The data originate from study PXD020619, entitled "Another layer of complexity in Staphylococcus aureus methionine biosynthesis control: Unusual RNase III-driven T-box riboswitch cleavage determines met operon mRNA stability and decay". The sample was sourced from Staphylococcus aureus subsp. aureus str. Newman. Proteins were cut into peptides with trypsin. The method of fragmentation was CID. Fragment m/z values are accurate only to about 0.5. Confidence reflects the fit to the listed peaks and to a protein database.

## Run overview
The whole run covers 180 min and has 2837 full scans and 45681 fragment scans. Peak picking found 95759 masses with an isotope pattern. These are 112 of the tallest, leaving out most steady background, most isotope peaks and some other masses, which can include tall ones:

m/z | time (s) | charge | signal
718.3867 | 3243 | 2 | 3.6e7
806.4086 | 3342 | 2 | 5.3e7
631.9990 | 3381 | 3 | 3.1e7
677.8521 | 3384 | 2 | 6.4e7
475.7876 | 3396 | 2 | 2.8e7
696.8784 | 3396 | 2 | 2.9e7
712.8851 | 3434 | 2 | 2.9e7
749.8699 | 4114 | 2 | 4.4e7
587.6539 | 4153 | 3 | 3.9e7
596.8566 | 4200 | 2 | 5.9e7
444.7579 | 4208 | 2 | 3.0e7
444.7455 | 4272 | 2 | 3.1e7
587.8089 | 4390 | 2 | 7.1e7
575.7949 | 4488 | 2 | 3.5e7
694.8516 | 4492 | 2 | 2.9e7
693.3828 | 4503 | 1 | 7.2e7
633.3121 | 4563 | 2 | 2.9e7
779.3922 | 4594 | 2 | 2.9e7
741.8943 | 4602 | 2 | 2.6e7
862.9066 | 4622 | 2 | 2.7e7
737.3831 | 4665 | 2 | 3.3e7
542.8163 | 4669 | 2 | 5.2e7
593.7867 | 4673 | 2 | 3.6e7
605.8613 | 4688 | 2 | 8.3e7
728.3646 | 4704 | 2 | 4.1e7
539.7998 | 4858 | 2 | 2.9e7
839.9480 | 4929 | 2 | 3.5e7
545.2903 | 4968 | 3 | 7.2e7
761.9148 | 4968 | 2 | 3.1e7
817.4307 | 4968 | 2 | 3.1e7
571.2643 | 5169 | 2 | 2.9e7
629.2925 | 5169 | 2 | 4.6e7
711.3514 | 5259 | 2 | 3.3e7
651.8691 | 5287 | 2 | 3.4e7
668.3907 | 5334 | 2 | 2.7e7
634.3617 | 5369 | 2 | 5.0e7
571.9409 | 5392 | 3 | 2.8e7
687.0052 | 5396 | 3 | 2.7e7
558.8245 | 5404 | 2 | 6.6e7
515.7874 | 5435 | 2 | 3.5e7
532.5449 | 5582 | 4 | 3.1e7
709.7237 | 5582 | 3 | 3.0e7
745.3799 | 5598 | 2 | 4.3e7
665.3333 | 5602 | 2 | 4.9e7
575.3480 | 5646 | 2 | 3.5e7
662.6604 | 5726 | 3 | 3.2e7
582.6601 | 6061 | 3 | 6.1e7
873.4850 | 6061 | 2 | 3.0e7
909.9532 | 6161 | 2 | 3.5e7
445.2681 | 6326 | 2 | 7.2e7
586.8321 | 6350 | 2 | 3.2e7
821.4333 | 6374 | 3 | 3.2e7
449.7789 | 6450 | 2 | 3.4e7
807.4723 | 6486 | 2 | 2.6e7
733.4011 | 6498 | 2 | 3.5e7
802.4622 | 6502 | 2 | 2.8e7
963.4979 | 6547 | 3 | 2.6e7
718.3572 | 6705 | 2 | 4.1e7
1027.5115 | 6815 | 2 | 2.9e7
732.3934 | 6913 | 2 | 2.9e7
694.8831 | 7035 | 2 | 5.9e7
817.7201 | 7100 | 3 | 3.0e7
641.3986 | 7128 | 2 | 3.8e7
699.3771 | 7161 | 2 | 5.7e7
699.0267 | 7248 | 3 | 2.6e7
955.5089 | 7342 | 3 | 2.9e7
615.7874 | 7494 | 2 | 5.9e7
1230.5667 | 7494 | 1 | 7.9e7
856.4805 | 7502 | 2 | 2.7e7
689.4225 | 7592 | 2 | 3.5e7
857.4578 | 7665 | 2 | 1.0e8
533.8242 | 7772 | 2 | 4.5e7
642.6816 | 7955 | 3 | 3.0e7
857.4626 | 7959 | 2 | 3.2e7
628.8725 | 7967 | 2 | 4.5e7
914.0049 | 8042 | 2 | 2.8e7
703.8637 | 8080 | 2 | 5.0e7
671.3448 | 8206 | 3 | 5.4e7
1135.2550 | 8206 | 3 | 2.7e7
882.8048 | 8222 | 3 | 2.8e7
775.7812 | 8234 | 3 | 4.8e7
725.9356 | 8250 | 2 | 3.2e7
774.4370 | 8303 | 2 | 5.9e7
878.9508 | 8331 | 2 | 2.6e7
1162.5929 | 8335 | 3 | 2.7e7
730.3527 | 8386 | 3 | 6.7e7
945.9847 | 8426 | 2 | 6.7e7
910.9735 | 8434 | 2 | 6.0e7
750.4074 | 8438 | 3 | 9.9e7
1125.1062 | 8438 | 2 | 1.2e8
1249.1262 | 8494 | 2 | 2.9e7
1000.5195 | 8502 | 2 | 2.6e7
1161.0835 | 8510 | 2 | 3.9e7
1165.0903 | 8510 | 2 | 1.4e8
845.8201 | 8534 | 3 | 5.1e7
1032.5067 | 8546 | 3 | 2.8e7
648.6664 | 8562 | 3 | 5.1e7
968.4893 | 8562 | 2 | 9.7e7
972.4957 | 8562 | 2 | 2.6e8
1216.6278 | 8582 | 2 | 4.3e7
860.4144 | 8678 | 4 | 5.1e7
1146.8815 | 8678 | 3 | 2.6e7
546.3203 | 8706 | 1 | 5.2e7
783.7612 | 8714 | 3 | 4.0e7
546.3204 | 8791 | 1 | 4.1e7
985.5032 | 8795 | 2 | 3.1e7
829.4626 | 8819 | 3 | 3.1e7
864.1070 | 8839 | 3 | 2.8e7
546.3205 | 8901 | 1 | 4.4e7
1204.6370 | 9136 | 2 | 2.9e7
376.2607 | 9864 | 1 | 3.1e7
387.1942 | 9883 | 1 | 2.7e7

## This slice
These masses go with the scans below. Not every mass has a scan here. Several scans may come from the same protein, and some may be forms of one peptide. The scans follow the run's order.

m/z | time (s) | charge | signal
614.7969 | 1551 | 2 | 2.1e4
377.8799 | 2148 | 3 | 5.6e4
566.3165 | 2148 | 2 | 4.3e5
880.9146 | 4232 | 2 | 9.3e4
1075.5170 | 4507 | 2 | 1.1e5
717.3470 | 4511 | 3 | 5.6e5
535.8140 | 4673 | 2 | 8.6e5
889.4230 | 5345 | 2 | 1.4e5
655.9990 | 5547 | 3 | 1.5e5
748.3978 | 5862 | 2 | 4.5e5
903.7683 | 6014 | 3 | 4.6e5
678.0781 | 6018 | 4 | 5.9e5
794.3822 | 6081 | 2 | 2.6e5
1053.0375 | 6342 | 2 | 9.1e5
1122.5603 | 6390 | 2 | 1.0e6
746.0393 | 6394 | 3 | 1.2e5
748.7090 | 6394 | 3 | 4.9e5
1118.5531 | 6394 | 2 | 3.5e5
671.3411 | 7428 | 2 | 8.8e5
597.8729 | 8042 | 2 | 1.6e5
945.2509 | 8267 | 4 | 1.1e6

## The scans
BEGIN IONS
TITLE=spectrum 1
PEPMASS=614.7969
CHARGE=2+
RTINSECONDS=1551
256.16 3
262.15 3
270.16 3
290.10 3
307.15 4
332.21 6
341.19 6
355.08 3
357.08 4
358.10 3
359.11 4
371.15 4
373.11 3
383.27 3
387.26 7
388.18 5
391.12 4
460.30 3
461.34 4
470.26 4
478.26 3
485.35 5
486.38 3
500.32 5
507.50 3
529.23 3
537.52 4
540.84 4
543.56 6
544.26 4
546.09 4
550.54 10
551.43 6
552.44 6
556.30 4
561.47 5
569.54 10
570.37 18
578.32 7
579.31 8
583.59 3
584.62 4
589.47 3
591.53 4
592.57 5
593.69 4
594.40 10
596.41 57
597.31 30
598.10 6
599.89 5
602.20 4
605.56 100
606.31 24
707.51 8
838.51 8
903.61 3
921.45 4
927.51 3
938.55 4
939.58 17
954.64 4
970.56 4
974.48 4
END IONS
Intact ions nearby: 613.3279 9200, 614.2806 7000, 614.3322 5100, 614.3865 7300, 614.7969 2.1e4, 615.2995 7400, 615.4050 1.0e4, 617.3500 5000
Call: C[Carbamidomethyl]ETMLSESK[Label:13C(6)15N(2)]K[Label:13C(6)15N(2)] [almost certain]
Source protein: a variant or close relative of Fumarate hydratase class II (fumC, P64172)
Assignments: a2+ 262.15, b2+ 290.10, b3-H2O+ 373.11, b3+ 391.12, y4+ 507.50, y5+ 594.40, precursor-H2O++ 605.56, y6+ 707.51, y7+ 838.51, b8+ 938.55, y8+ 939.58

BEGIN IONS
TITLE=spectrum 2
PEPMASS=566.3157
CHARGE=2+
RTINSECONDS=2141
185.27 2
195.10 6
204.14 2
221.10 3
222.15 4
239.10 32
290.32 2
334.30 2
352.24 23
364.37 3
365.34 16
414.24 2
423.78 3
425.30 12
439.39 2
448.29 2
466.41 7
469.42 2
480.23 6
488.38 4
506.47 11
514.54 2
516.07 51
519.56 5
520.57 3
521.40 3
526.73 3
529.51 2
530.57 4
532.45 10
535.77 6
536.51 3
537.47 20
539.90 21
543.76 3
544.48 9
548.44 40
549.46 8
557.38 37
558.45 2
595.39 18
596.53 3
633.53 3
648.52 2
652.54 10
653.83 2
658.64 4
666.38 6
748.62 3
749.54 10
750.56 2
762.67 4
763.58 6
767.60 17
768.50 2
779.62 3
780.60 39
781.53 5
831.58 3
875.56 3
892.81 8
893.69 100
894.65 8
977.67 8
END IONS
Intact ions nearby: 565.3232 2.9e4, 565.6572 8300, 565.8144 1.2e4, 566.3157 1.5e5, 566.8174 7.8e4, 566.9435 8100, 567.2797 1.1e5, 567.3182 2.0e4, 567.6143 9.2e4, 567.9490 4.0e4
Call: THLQDATPIK[Label:13C(6)15N(2)] [almost certain]
Source protein: Fumarate hydratase class II (fumC, P64172)
Assignments: b2-H2O+ 221.10, b2+ 239.10, b3-H2O+ 334.30, b3+ 352.24, y3+ 365.34, y4+ 466.41, b4+ 480.23, y9++ 516.07, y5-H2O+ 519.56, y5+ 537.47, precursor-H2O++ 557.38, b5+ 595.39, b5+ isotope 596.53, b6-H2O+ 648.52, y6+ 652.54, b6+ 666.38, b7-H2O+ 749.54, y7-H2O+ 762.67, y7-NH3+ 763.58, b7+ 767.60, b7+ isotope 768.50, y7+ 780.60, y7+ isotope 781.53, y8-H2O+ 875.56, y8+ 893.69, y8+ isotope 894.65, b9+ 977.67

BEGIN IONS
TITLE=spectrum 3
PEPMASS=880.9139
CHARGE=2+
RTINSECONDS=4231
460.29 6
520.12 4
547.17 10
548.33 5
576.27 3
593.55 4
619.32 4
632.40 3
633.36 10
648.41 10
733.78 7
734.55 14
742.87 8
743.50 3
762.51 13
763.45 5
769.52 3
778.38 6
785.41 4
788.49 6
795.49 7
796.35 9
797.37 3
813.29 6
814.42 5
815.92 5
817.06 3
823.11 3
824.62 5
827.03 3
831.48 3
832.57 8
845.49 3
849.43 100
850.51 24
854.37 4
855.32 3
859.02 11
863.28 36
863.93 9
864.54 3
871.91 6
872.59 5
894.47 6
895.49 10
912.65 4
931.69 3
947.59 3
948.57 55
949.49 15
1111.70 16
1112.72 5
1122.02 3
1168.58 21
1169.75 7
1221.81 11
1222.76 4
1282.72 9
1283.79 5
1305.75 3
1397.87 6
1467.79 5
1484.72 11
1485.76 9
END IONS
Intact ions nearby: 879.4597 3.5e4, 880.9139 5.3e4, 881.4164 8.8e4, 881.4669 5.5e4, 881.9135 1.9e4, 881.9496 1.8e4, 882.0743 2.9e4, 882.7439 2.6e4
Call: LYSDNGYVSNTSGFTK[Label:13C(6)15N(2)] [almost certain]
Source protein: Acetyltransferase, GNAT family protein (NWMN_1933, A0A0H3KHU0)
Assignments: y4+ 460.29, y5+ or y10-H2O++ 547.17, b5-NH3+ 576.27, b6-H2O+ 632.40, b6-NH3+ 633.36, y6+ 648.41, y14++ 742.87, y7+ 762.51, y7+ isotope 763.45, a7+ 785.41, b7-H2O+ 795.49, b7-NH3+ 796.35, b7-NH3+ isotope 797.37, b7+ 813.29, y15++ 824.62, y8-H2O+ 831.48, y8+ 849.43, y8+ isotope 850.51, b8-H2O+ 894.47, b8-NH3+ 895.49, y9+ 948.57, y9+ isotope 949.49, y10+ 1111.70, y10+ isotope 1112.72, y11+ 1168.58, y11+ isotope 1169.75, y12+ 1282.72, y12+ isotope 1283.79, y14-NH3+ 1467.79, y14+ 1484.72, y14+ isotope 1485.76

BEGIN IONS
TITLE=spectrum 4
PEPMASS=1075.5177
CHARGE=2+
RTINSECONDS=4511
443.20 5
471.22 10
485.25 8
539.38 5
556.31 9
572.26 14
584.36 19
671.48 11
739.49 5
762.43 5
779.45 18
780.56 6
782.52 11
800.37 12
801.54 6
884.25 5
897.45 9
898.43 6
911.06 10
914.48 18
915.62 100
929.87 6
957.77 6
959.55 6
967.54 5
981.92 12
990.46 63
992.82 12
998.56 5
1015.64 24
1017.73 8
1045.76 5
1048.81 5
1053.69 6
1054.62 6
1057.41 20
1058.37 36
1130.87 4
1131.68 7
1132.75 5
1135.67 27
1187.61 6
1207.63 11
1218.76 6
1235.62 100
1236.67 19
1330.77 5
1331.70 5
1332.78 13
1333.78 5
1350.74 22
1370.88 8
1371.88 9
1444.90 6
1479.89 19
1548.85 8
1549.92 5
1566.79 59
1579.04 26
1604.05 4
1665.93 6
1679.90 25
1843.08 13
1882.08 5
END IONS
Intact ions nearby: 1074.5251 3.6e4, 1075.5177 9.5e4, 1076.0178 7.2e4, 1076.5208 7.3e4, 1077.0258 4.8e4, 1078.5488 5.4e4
Call: VAHYISENTGYPFVSSENK[Label:13C(6)15N(2)] [almost certain]
Source protein: Fumarate hydratase class II (fumC, P64172)
Assignments: b4+ 471.22, y4+ 485.25, y5+ 572.26, b5+ 584.36, y6+ or b6+ 671.48, b7-H2O+ 782.52, b7+ 800.37, b8-NH3+ 897.45, b8-NH3+ isotope 898.43, b8+ 914.48, y8+ 915.62, y17++ 990.46, b9-NH3+ 998.56, b9+ 1015.64, b10-H2O+ 1054.62, y10+ 1135.67, b11+ 1235.62, y11+ 1236.67, b12+ 1332.78, y12+ 1350.74, y13+ or b13+ 1479.89, y14-H2O+ 1548.85, y14-H2O+ isotope 1549.92, y14+ 1566.79, b14+ 1579.04, b15+ 1665.93, y15+ 1679.90, y16+ 1843.08, b17+ 1882.08

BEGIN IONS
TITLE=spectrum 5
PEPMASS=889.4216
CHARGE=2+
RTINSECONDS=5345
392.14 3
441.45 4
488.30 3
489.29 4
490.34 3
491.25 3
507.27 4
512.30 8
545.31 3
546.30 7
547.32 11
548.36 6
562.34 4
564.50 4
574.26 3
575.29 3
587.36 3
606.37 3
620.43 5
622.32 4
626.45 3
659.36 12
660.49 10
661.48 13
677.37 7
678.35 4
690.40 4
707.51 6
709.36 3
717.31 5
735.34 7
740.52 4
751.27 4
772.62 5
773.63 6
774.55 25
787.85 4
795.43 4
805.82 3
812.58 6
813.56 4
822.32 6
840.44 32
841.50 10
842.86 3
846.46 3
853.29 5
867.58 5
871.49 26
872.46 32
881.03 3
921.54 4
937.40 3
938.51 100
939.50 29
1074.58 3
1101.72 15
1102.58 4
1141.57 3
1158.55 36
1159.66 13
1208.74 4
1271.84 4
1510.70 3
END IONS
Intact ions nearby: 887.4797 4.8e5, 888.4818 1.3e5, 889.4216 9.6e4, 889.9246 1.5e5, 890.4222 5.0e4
Call: LYDDLGYPTNENDLK[Label:13C(6)15N(2)] [almost certain]
Source protein: Acetyltransferase, GNAT family protein (NWMN_1933, A0A0H3KHU0)
Assignments: b3+ 392.14, b4-H2O+ 489.29, b4+ 507.27, b5+ 620.43, y5+ 626.45, b6-H2O+ 659.36, b6+ 677.37, b6+ isotope 678.35, y6+ 740.52, b7+ 840.44, y7+ 841.50, y8-NH3+ 921.54, b8+ 937.40, y8+ 938.51, y8+ isotope 939.50, y9+ 1101.72, y9+ isotope 1102.58, y10-NH3+ 1141.57, y10+ 1158.55, y10+ isotope 1159.66, b13+ 1510.70

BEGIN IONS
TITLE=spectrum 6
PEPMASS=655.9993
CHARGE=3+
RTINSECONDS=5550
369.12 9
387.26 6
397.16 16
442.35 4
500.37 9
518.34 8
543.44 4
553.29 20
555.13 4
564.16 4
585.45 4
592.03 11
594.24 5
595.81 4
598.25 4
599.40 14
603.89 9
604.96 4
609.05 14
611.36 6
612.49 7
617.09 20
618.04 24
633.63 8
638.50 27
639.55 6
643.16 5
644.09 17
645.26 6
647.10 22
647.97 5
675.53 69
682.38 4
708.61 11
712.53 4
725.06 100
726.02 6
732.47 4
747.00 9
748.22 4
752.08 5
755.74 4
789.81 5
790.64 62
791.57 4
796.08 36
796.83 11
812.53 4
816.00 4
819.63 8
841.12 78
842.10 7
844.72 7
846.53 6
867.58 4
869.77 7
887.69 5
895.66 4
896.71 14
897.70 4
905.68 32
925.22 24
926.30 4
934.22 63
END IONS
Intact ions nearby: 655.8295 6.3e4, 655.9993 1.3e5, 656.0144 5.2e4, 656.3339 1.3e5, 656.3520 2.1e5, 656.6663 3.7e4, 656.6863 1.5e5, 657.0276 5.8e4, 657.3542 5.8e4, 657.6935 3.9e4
Call: VGETMVDEPLHFQGGLTK[Label:13C(6)15N(2)] [almost certain]
Source protein: Penicillin-binding protein 3 (pbpC, A0A0H3KGQ6)
Assignments: y3+ or b4-H2O+ 369.12, b4+ 387.26, b5+ 518.34, y10++ 553.29, b6-H2O+ 599.40, y11-H2O++ 609.05, y6+ 611.36, y11++ 618.04, y12++ 675.53, y13++ 725.06, b7+ 732.47, y14++ 790.64, y15++ 841.12, y16++ 905.68, y17++ 934.22

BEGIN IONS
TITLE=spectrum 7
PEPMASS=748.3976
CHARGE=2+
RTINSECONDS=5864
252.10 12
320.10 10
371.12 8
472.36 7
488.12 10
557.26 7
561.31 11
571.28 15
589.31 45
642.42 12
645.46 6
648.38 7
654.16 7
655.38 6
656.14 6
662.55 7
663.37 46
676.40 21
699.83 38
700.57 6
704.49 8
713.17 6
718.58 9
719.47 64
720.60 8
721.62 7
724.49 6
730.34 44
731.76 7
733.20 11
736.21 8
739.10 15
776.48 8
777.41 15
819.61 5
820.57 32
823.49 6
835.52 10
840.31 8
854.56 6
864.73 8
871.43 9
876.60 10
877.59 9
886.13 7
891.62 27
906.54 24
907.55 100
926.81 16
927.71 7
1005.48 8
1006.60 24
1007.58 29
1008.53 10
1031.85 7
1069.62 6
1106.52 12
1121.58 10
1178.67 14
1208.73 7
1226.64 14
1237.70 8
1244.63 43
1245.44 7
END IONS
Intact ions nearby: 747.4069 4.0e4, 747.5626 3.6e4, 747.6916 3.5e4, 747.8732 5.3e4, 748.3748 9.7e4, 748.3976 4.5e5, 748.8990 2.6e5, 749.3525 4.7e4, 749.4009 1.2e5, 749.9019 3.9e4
Call: GIFGDVSTPAEGIPK[Label:13C(6)15N(2)] [almost certain]
Source protein: Penicillin-binding protein 3 (pbpC, A0A0H3KGQ6)
Assignments: y2+ 252.10, b5-H2O+ 472.36, a6+ or y11++ 561.31, b6-H2O+ 571.28, b6+ 589.31, a7+ 648.38, y13++ 663.37, b7+ 676.40, y7+ 719.47, y7+ isotope 720.60, b8+ 777.41, y8+ 820.57, y9+ 907.55, y10+ 1006.60, y11+ 1121.58, y12+ 1178.67, b13-H2O+ 1226.64, b13+ 1244.63, b13+ isotope 1245.44

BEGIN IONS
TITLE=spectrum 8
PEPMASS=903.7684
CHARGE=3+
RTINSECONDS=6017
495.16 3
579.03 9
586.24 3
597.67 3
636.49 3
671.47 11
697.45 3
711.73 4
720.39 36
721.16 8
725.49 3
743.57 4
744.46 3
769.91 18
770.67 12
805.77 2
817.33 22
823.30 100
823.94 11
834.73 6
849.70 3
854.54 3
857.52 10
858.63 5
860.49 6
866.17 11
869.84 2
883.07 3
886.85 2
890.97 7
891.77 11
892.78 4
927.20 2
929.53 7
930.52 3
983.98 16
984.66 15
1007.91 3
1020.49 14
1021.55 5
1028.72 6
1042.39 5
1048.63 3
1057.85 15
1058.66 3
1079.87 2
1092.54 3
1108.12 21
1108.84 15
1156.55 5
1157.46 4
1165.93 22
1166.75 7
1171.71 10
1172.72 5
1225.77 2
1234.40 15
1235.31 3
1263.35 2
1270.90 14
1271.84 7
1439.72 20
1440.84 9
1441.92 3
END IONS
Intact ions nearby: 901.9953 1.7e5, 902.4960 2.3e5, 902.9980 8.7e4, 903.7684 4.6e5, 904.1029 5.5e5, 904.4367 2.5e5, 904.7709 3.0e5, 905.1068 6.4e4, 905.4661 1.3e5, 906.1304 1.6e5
Call: IEHDTFGEIEVPADK[Label:13C(6)15N(2)]YWGAQTER[Label:13C(6)15N(4)] [almost certain]
Source protein: Fumarate hydratase class II (fumC, P64172)
Assignments: y9++ 579.03, y6+ 671.47, b6-H2O+ 725.49, b6+ 743.57, y13++ 769.91, y21+++ 823.30, y14++ 834.73, y7+ 857.52, y7+ isotope 858.63, y15++ 890.97, b16++ 927.20, b8+ 929.53, b8+ isotope 930.52, y17++ 983.98, y8+ 1020.49, y8+ isotope 1021.55, y18++ 1057.85, y19++ 1108.12, y20++ 1165.93, b10+ 1171.71, b10+ isotope 1172.72, y21++ 1234.40, b22++ 1263.35, b11+ 1270.90, y12+ 1439.72, y12+ isotope 1440.84

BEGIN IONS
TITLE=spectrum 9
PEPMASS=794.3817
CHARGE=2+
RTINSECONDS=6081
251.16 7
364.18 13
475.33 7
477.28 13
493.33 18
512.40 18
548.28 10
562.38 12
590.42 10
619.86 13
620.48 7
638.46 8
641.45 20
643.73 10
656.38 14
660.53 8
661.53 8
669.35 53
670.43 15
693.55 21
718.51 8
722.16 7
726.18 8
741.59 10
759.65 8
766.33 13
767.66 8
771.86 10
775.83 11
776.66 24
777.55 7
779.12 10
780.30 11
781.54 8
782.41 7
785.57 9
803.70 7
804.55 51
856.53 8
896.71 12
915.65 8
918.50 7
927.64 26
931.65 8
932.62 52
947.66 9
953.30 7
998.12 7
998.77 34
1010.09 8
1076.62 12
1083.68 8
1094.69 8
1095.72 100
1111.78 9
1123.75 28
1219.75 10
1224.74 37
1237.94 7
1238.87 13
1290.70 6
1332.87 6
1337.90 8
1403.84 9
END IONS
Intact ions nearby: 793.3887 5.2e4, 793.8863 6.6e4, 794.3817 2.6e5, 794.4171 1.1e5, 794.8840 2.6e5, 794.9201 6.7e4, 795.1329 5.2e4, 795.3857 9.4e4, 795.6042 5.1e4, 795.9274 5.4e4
Call: SYLEYQYEDVLR[Label:13C(6)15N(4)] [almost certain]
Source protein: Penicillin-binding protein 3 (pbpC, A0A0H3KGQ6)
Assignments: b2+ 251.16, b3+ 364.18, b4-H2O+ 475.33, b4+ 493.33, y4+ 512.40, b5-H2O+ 638.46, y5+ 641.45, b5+ 656.38, y10-H2O++ 660.53, y10++ 669.35, precursor-H2O++ 785.57, y6+ 804.55, y7-NH3+ 915.65, y7+ 932.62, b7+ 947.66, b8+ 1076.62, y8+ 1095.72, y9+ 1224.74, b10+ 1290.70, y10+ 1337.90, b11+ 1403.84

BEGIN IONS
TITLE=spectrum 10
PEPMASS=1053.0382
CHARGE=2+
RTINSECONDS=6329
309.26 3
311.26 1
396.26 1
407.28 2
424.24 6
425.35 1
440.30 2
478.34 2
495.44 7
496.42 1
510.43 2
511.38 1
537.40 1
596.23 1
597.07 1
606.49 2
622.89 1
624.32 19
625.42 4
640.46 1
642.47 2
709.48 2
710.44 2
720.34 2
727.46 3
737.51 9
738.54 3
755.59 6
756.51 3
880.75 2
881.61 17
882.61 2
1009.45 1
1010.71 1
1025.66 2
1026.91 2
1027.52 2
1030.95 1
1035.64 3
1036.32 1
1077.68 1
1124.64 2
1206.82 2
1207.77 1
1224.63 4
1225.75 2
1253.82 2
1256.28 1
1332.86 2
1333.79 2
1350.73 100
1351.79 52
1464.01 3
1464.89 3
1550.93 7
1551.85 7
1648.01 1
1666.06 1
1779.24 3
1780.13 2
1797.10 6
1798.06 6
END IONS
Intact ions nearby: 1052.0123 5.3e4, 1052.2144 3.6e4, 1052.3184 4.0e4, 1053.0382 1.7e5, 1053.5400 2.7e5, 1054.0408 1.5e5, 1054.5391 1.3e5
Call: AGLAEISIPENEPGSSIMPGK[Label:13C(6)15N(2)] [almost certain]
Source protein: Fumarate hydratase class II (fumC, P64172)
Assignments: y3+ 309.26, b5-H2O+ 424.24, b5-H2O+ isotope 425.35, b7-H2O+ 624.32, y6+ 640.46, b7+ 642.47, b8-H2O+ 737.51, b8+ 755.59, b8+ isotope 756.51, y9+ 881.61, y9+ isotope 882.61, b12+ 1224.63, b12+ isotope 1225.75, y13+ 1350.73, y13+ isotope 1351.79, y14+ 1464.01, y14+ isotope 1464.89, y15+ 1550.93, y15+ isotope 1551.85, b18+ 1797.10, b18+ isotope 1798.06

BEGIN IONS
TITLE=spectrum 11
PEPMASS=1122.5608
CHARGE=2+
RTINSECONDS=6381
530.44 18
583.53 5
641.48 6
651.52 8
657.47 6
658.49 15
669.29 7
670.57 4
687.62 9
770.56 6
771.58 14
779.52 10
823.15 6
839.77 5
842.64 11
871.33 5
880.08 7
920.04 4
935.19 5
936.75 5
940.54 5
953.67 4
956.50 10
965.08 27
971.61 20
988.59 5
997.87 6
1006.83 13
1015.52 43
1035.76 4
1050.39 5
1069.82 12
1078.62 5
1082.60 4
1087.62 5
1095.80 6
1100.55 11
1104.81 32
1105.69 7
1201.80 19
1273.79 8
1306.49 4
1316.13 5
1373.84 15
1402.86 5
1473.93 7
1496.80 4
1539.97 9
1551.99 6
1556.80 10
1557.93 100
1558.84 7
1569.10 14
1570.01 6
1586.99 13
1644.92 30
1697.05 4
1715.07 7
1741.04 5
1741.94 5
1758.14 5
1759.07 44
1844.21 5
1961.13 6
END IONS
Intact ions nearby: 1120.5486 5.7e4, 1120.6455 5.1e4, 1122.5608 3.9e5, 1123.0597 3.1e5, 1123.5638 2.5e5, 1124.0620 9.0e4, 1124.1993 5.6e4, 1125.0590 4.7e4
Call: TLTGINSPSGDTEEAIQFVEK[Label:13C(6)15N(2)] [almost certain]
Source protein: Uncharacterized protein (NWMN_1278, A0A0H3K8J2)
Assignments: y4+ 530.44, b6-NH3+ 583.53, y5-NH3+ 641.48, y5+ 658.49, b7-NH3+ 670.57, b7+ or y12++ 687.62, y14-H2O++ 770.56, y6+ 771.58, y14++ 779.52, y15++ 823.15, y7+ 842.64, y16++ 880.08, y17++ 936.75, y8-H2O+ 953.67, y18++ 965.08, y8+ 971.61, y19-H2O++ 1006.83, y19++ 1015.52, y9+ 1100.55, y10+ 1201.80, b13+ 1273.79, y12+ 1373.84, b14+ 1402.86, b15+ 1473.93, y14-H2O+ 1539.97, y14+ 1557.93, y14+ isotope 1558.84, b16+ 1586.99, y15+ 1644.92, b17-H2O+ 1697.05, b17+ 1715.07, y16-H2O+ 1741.04, y16+ 1759.07, b19+ 1961.13

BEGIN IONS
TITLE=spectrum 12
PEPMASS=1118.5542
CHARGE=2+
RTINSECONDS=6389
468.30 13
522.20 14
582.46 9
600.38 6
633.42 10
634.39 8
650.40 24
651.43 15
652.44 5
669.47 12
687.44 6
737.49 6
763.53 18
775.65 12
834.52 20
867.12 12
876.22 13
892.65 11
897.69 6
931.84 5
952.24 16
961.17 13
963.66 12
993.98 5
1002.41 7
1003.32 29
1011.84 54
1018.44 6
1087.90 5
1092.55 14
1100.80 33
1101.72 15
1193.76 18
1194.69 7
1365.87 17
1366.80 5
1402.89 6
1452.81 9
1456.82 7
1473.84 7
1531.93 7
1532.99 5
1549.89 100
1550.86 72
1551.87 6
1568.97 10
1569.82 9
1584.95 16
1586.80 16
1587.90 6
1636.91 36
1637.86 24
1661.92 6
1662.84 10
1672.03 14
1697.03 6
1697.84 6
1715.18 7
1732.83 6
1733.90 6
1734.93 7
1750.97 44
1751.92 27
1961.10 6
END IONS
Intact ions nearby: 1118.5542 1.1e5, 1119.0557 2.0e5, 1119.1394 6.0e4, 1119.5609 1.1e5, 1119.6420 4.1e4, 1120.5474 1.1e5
Compared with scan 11, this peptide measures about 8.01 Da lighter. Shared peaks include that scan's b14+, b15+, b16+ and b19+. Shifted by that mass: that scan's y4+ to 522.20, y5+ to 650.40, y6+ to 763.53, y7+ to 834.52, y8+ to 963.66.
Call: TLTGINSPSGDTEEAIQFVEK [almost certain]
Source protein: Uncharacterized protein (NWMN_1278, A0A0H3K8J2)
Assignments: b5-H2O+ 468.30, y4+ 522.20, b6-H2O+ 582.46, b6+ 600.38, y5-NH3+ 633.42, y5+ 650.40, b7-H2O+ 669.47, b7+ 687.44, y6+ 763.53, y14++ 775.65, y7+ 834.52, y16-H2O++ 867.12, y16++ 876.22, y18-H2O++ 952.24, y18++ 961.17, y8+ 963.66, y19++ 1011.84, y9+ 1092.55, y10+ 1193.76, y10+ isotope 1194.69, y12+ 1365.87, y12+ isotope 1366.80, b14+ 1402.89, y13+ 1452.81, b15-NH3+ 1456.82, b15+ 1473.84, y14-H2O+ 1531.93, y14-H2O+ isotope 1532.99, y14+ 1549.89, y14+ isotope 1550.86, b16-H2O+ 1568.97, b16+ 1586.80, b16+ isotope 1587.90, y15+ 1636.91, y15+ isotope 1637.86, b17-H2O+ 1697.03, y16-H2O+ 1732.83, y16+ 1750.97, y16+ isotope 1751.92, b19+ 1961.10

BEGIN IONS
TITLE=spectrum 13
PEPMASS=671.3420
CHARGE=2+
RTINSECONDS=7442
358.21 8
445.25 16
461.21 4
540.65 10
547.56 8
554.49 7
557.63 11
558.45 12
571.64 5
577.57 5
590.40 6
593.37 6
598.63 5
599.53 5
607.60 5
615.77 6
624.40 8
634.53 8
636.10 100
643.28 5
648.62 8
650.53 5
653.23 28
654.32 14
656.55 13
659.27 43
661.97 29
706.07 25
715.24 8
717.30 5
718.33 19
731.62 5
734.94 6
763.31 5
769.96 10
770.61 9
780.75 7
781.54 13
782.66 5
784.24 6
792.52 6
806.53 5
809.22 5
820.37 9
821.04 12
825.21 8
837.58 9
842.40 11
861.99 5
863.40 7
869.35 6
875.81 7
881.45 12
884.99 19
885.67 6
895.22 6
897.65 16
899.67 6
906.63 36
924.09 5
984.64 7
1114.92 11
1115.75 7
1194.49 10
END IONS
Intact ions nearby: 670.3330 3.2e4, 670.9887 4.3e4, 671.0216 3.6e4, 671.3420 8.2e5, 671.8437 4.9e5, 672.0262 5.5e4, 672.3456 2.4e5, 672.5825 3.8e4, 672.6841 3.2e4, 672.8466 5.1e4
Call: LLYAYC[Carbamidomethyl]LSPIE [almost certain]
Source protein: Uncharacterized protein (NWMN_1278, A0A0H3K8J2)
Assignments: y3+ 358.21, y4+ 445.25, b4+ 461.21, y5+ 558.45, b5+ 624.40, y6+ 718.33, y7-H2O+ 863.40, y7+ 881.45, b7+ 897.65, b8+ 984.64, b10+ 1194.49

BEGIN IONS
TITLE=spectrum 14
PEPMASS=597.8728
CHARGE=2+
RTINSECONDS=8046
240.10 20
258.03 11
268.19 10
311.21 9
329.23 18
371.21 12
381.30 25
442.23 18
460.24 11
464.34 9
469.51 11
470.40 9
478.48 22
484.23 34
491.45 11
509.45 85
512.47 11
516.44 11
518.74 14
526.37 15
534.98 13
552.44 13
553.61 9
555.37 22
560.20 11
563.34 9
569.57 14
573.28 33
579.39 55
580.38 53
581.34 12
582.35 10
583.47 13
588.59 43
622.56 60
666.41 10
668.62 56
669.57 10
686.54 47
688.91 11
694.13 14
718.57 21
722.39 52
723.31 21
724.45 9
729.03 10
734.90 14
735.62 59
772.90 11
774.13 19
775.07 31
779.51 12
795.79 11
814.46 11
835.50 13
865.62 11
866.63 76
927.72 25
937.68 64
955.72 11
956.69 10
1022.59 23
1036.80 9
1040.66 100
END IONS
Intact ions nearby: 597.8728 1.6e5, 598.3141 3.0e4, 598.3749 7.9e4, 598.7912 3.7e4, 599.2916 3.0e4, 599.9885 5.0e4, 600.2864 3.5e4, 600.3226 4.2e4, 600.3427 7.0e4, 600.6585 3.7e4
Call: ASVAMILQLLK[Label:13C(6)15N(2)] [almost certain]
Source protein: Uncharacterized protein (NWMN_1278, A0A0H3K8J2)
Assignments: y2+ 268.19, b4-H2O+ 311.21, b4+ 329.23, y3+ 381.30, b5-H2O+ 442.23, b5+ 460.24, y8++ 469.51, y4-H2O+ 491.45, y4+ 509.45, b6-H2O+ 555.37, b6+ 573.28, y5+ 622.56, b7+ 686.54, y6-NH3+ 718.57, y6+ 735.62, b8+ 814.46, y7+ 866.63, b9+ 927.72, y8+ 937.68, b10-H2O+ 1022.59, y9+ 1036.80, b10+ 1040.66

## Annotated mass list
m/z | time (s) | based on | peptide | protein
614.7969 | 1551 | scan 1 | C[Carbamidomethyl]ETMLSESK[Label:13C(6)15N(2)]K[Label:13C(6)15N(2)] | a variant or close relative of fumC
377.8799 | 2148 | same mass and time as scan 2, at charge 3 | THLQDATPIK[Label:13C(6)15N(2)] | fumC
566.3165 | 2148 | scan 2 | THLQDATPIK[Label:13C(6)15N(2)] | fumC
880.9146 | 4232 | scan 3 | LYSDNGYVSNTSGFTK[Label:13C(6)15N(2)] | Acetyltransferase, GNAT family protein (A0A0H3KHU0)
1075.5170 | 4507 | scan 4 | VAHYISENTGYPFVSSENK[Label:13C(6)15N(2)] | fumC
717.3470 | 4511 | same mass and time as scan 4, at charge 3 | VAHYISENTGYPFVSSENK[Label:13C(6)15N(2)] | fumC
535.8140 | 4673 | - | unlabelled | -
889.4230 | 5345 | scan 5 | LYDDLGYPTNENDLK[Label:13C(6)15N(2)] | Acetyltransferase, GNAT family protein (A0A0H3KHU0)
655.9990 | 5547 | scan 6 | VGETMVDEPLHFQGGLTK[Label:13C(6)15N(2)] | pbpC
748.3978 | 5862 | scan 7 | GIFGDVSTPAEGIPK[Label:13C(6)15N(2)] | pbpC
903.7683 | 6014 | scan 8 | IEHDTFGEIEVPADK[Label:13C(6)15N(2)]YWGAQTER[Label:13C(6)15N(4)] | fumC
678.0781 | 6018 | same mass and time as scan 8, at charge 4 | IEHDTFGEIEVPADK[Label:13C(6)15N(2)]YWGAQTER[Label:13C(6)15N(4)] | fumC
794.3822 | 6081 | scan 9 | SYLEYQYEDVLR[Label:13C(6)15N(4)] | pbpC
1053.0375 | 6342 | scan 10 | AGLAEISIPENEPGSSIMPGK[Label:13C(6)15N(2)] | fumC
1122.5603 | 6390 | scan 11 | TLTGINSPSGDTEEAIQFVEK[Label:13C(6)15N(2)] | Uncharacterized protein (A0A0H3K8J2)
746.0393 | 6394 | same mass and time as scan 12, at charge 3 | TLTGINSPSGDTEEAIQFVEK | Uncharacterized protein (A0A0H3K8J2)
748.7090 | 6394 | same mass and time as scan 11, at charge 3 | TLTGINSPSGDTEEAIQFVEK[Label:13C(6)15N(2)] | Uncharacterized protein (A0A0H3K8J2)
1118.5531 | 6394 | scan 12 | TLTGINSPSGDTEEAIQFVEK | Uncharacterized protein (A0A0H3K8J2)
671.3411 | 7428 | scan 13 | LLYAYC[Carbamidomethyl]LSPIE | Uncharacterized protein (A0A0H3K8J2)
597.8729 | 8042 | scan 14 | ASVAMILQLLK[Label:13C(6)15N(2)] | Uncharacterized protein (A0A0H3K8J2)
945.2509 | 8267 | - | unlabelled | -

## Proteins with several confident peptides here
- Scans 1, 2, 4, 8 and 10: 5 peptides of Fumarate hydratase class II (fumC, P64172) or of its close relatives.
- Scans 3 and 5: 2 peptides of Acetyltransferase, GNAT family protein (NWMN_1933, A0A0H3KHU0). These scans cover residues 25-39 and 133-148 of its 150 residues.
- Scans 6, 7 and 9: 3 peptides of Penicillin-binding protein 3 (pbpC, A0A0H3KGQ6). These scans cover residues 240-254, 274-285 and 410-427 of its 691 residues.
- Scans 11, 12, 13 and 14: 3 peptides of Uncharacterized protein (NWMN_1278, A0A0H3K8J2). These scans cover residues 10-30, 185-195 and 333-343 of its 343 residues.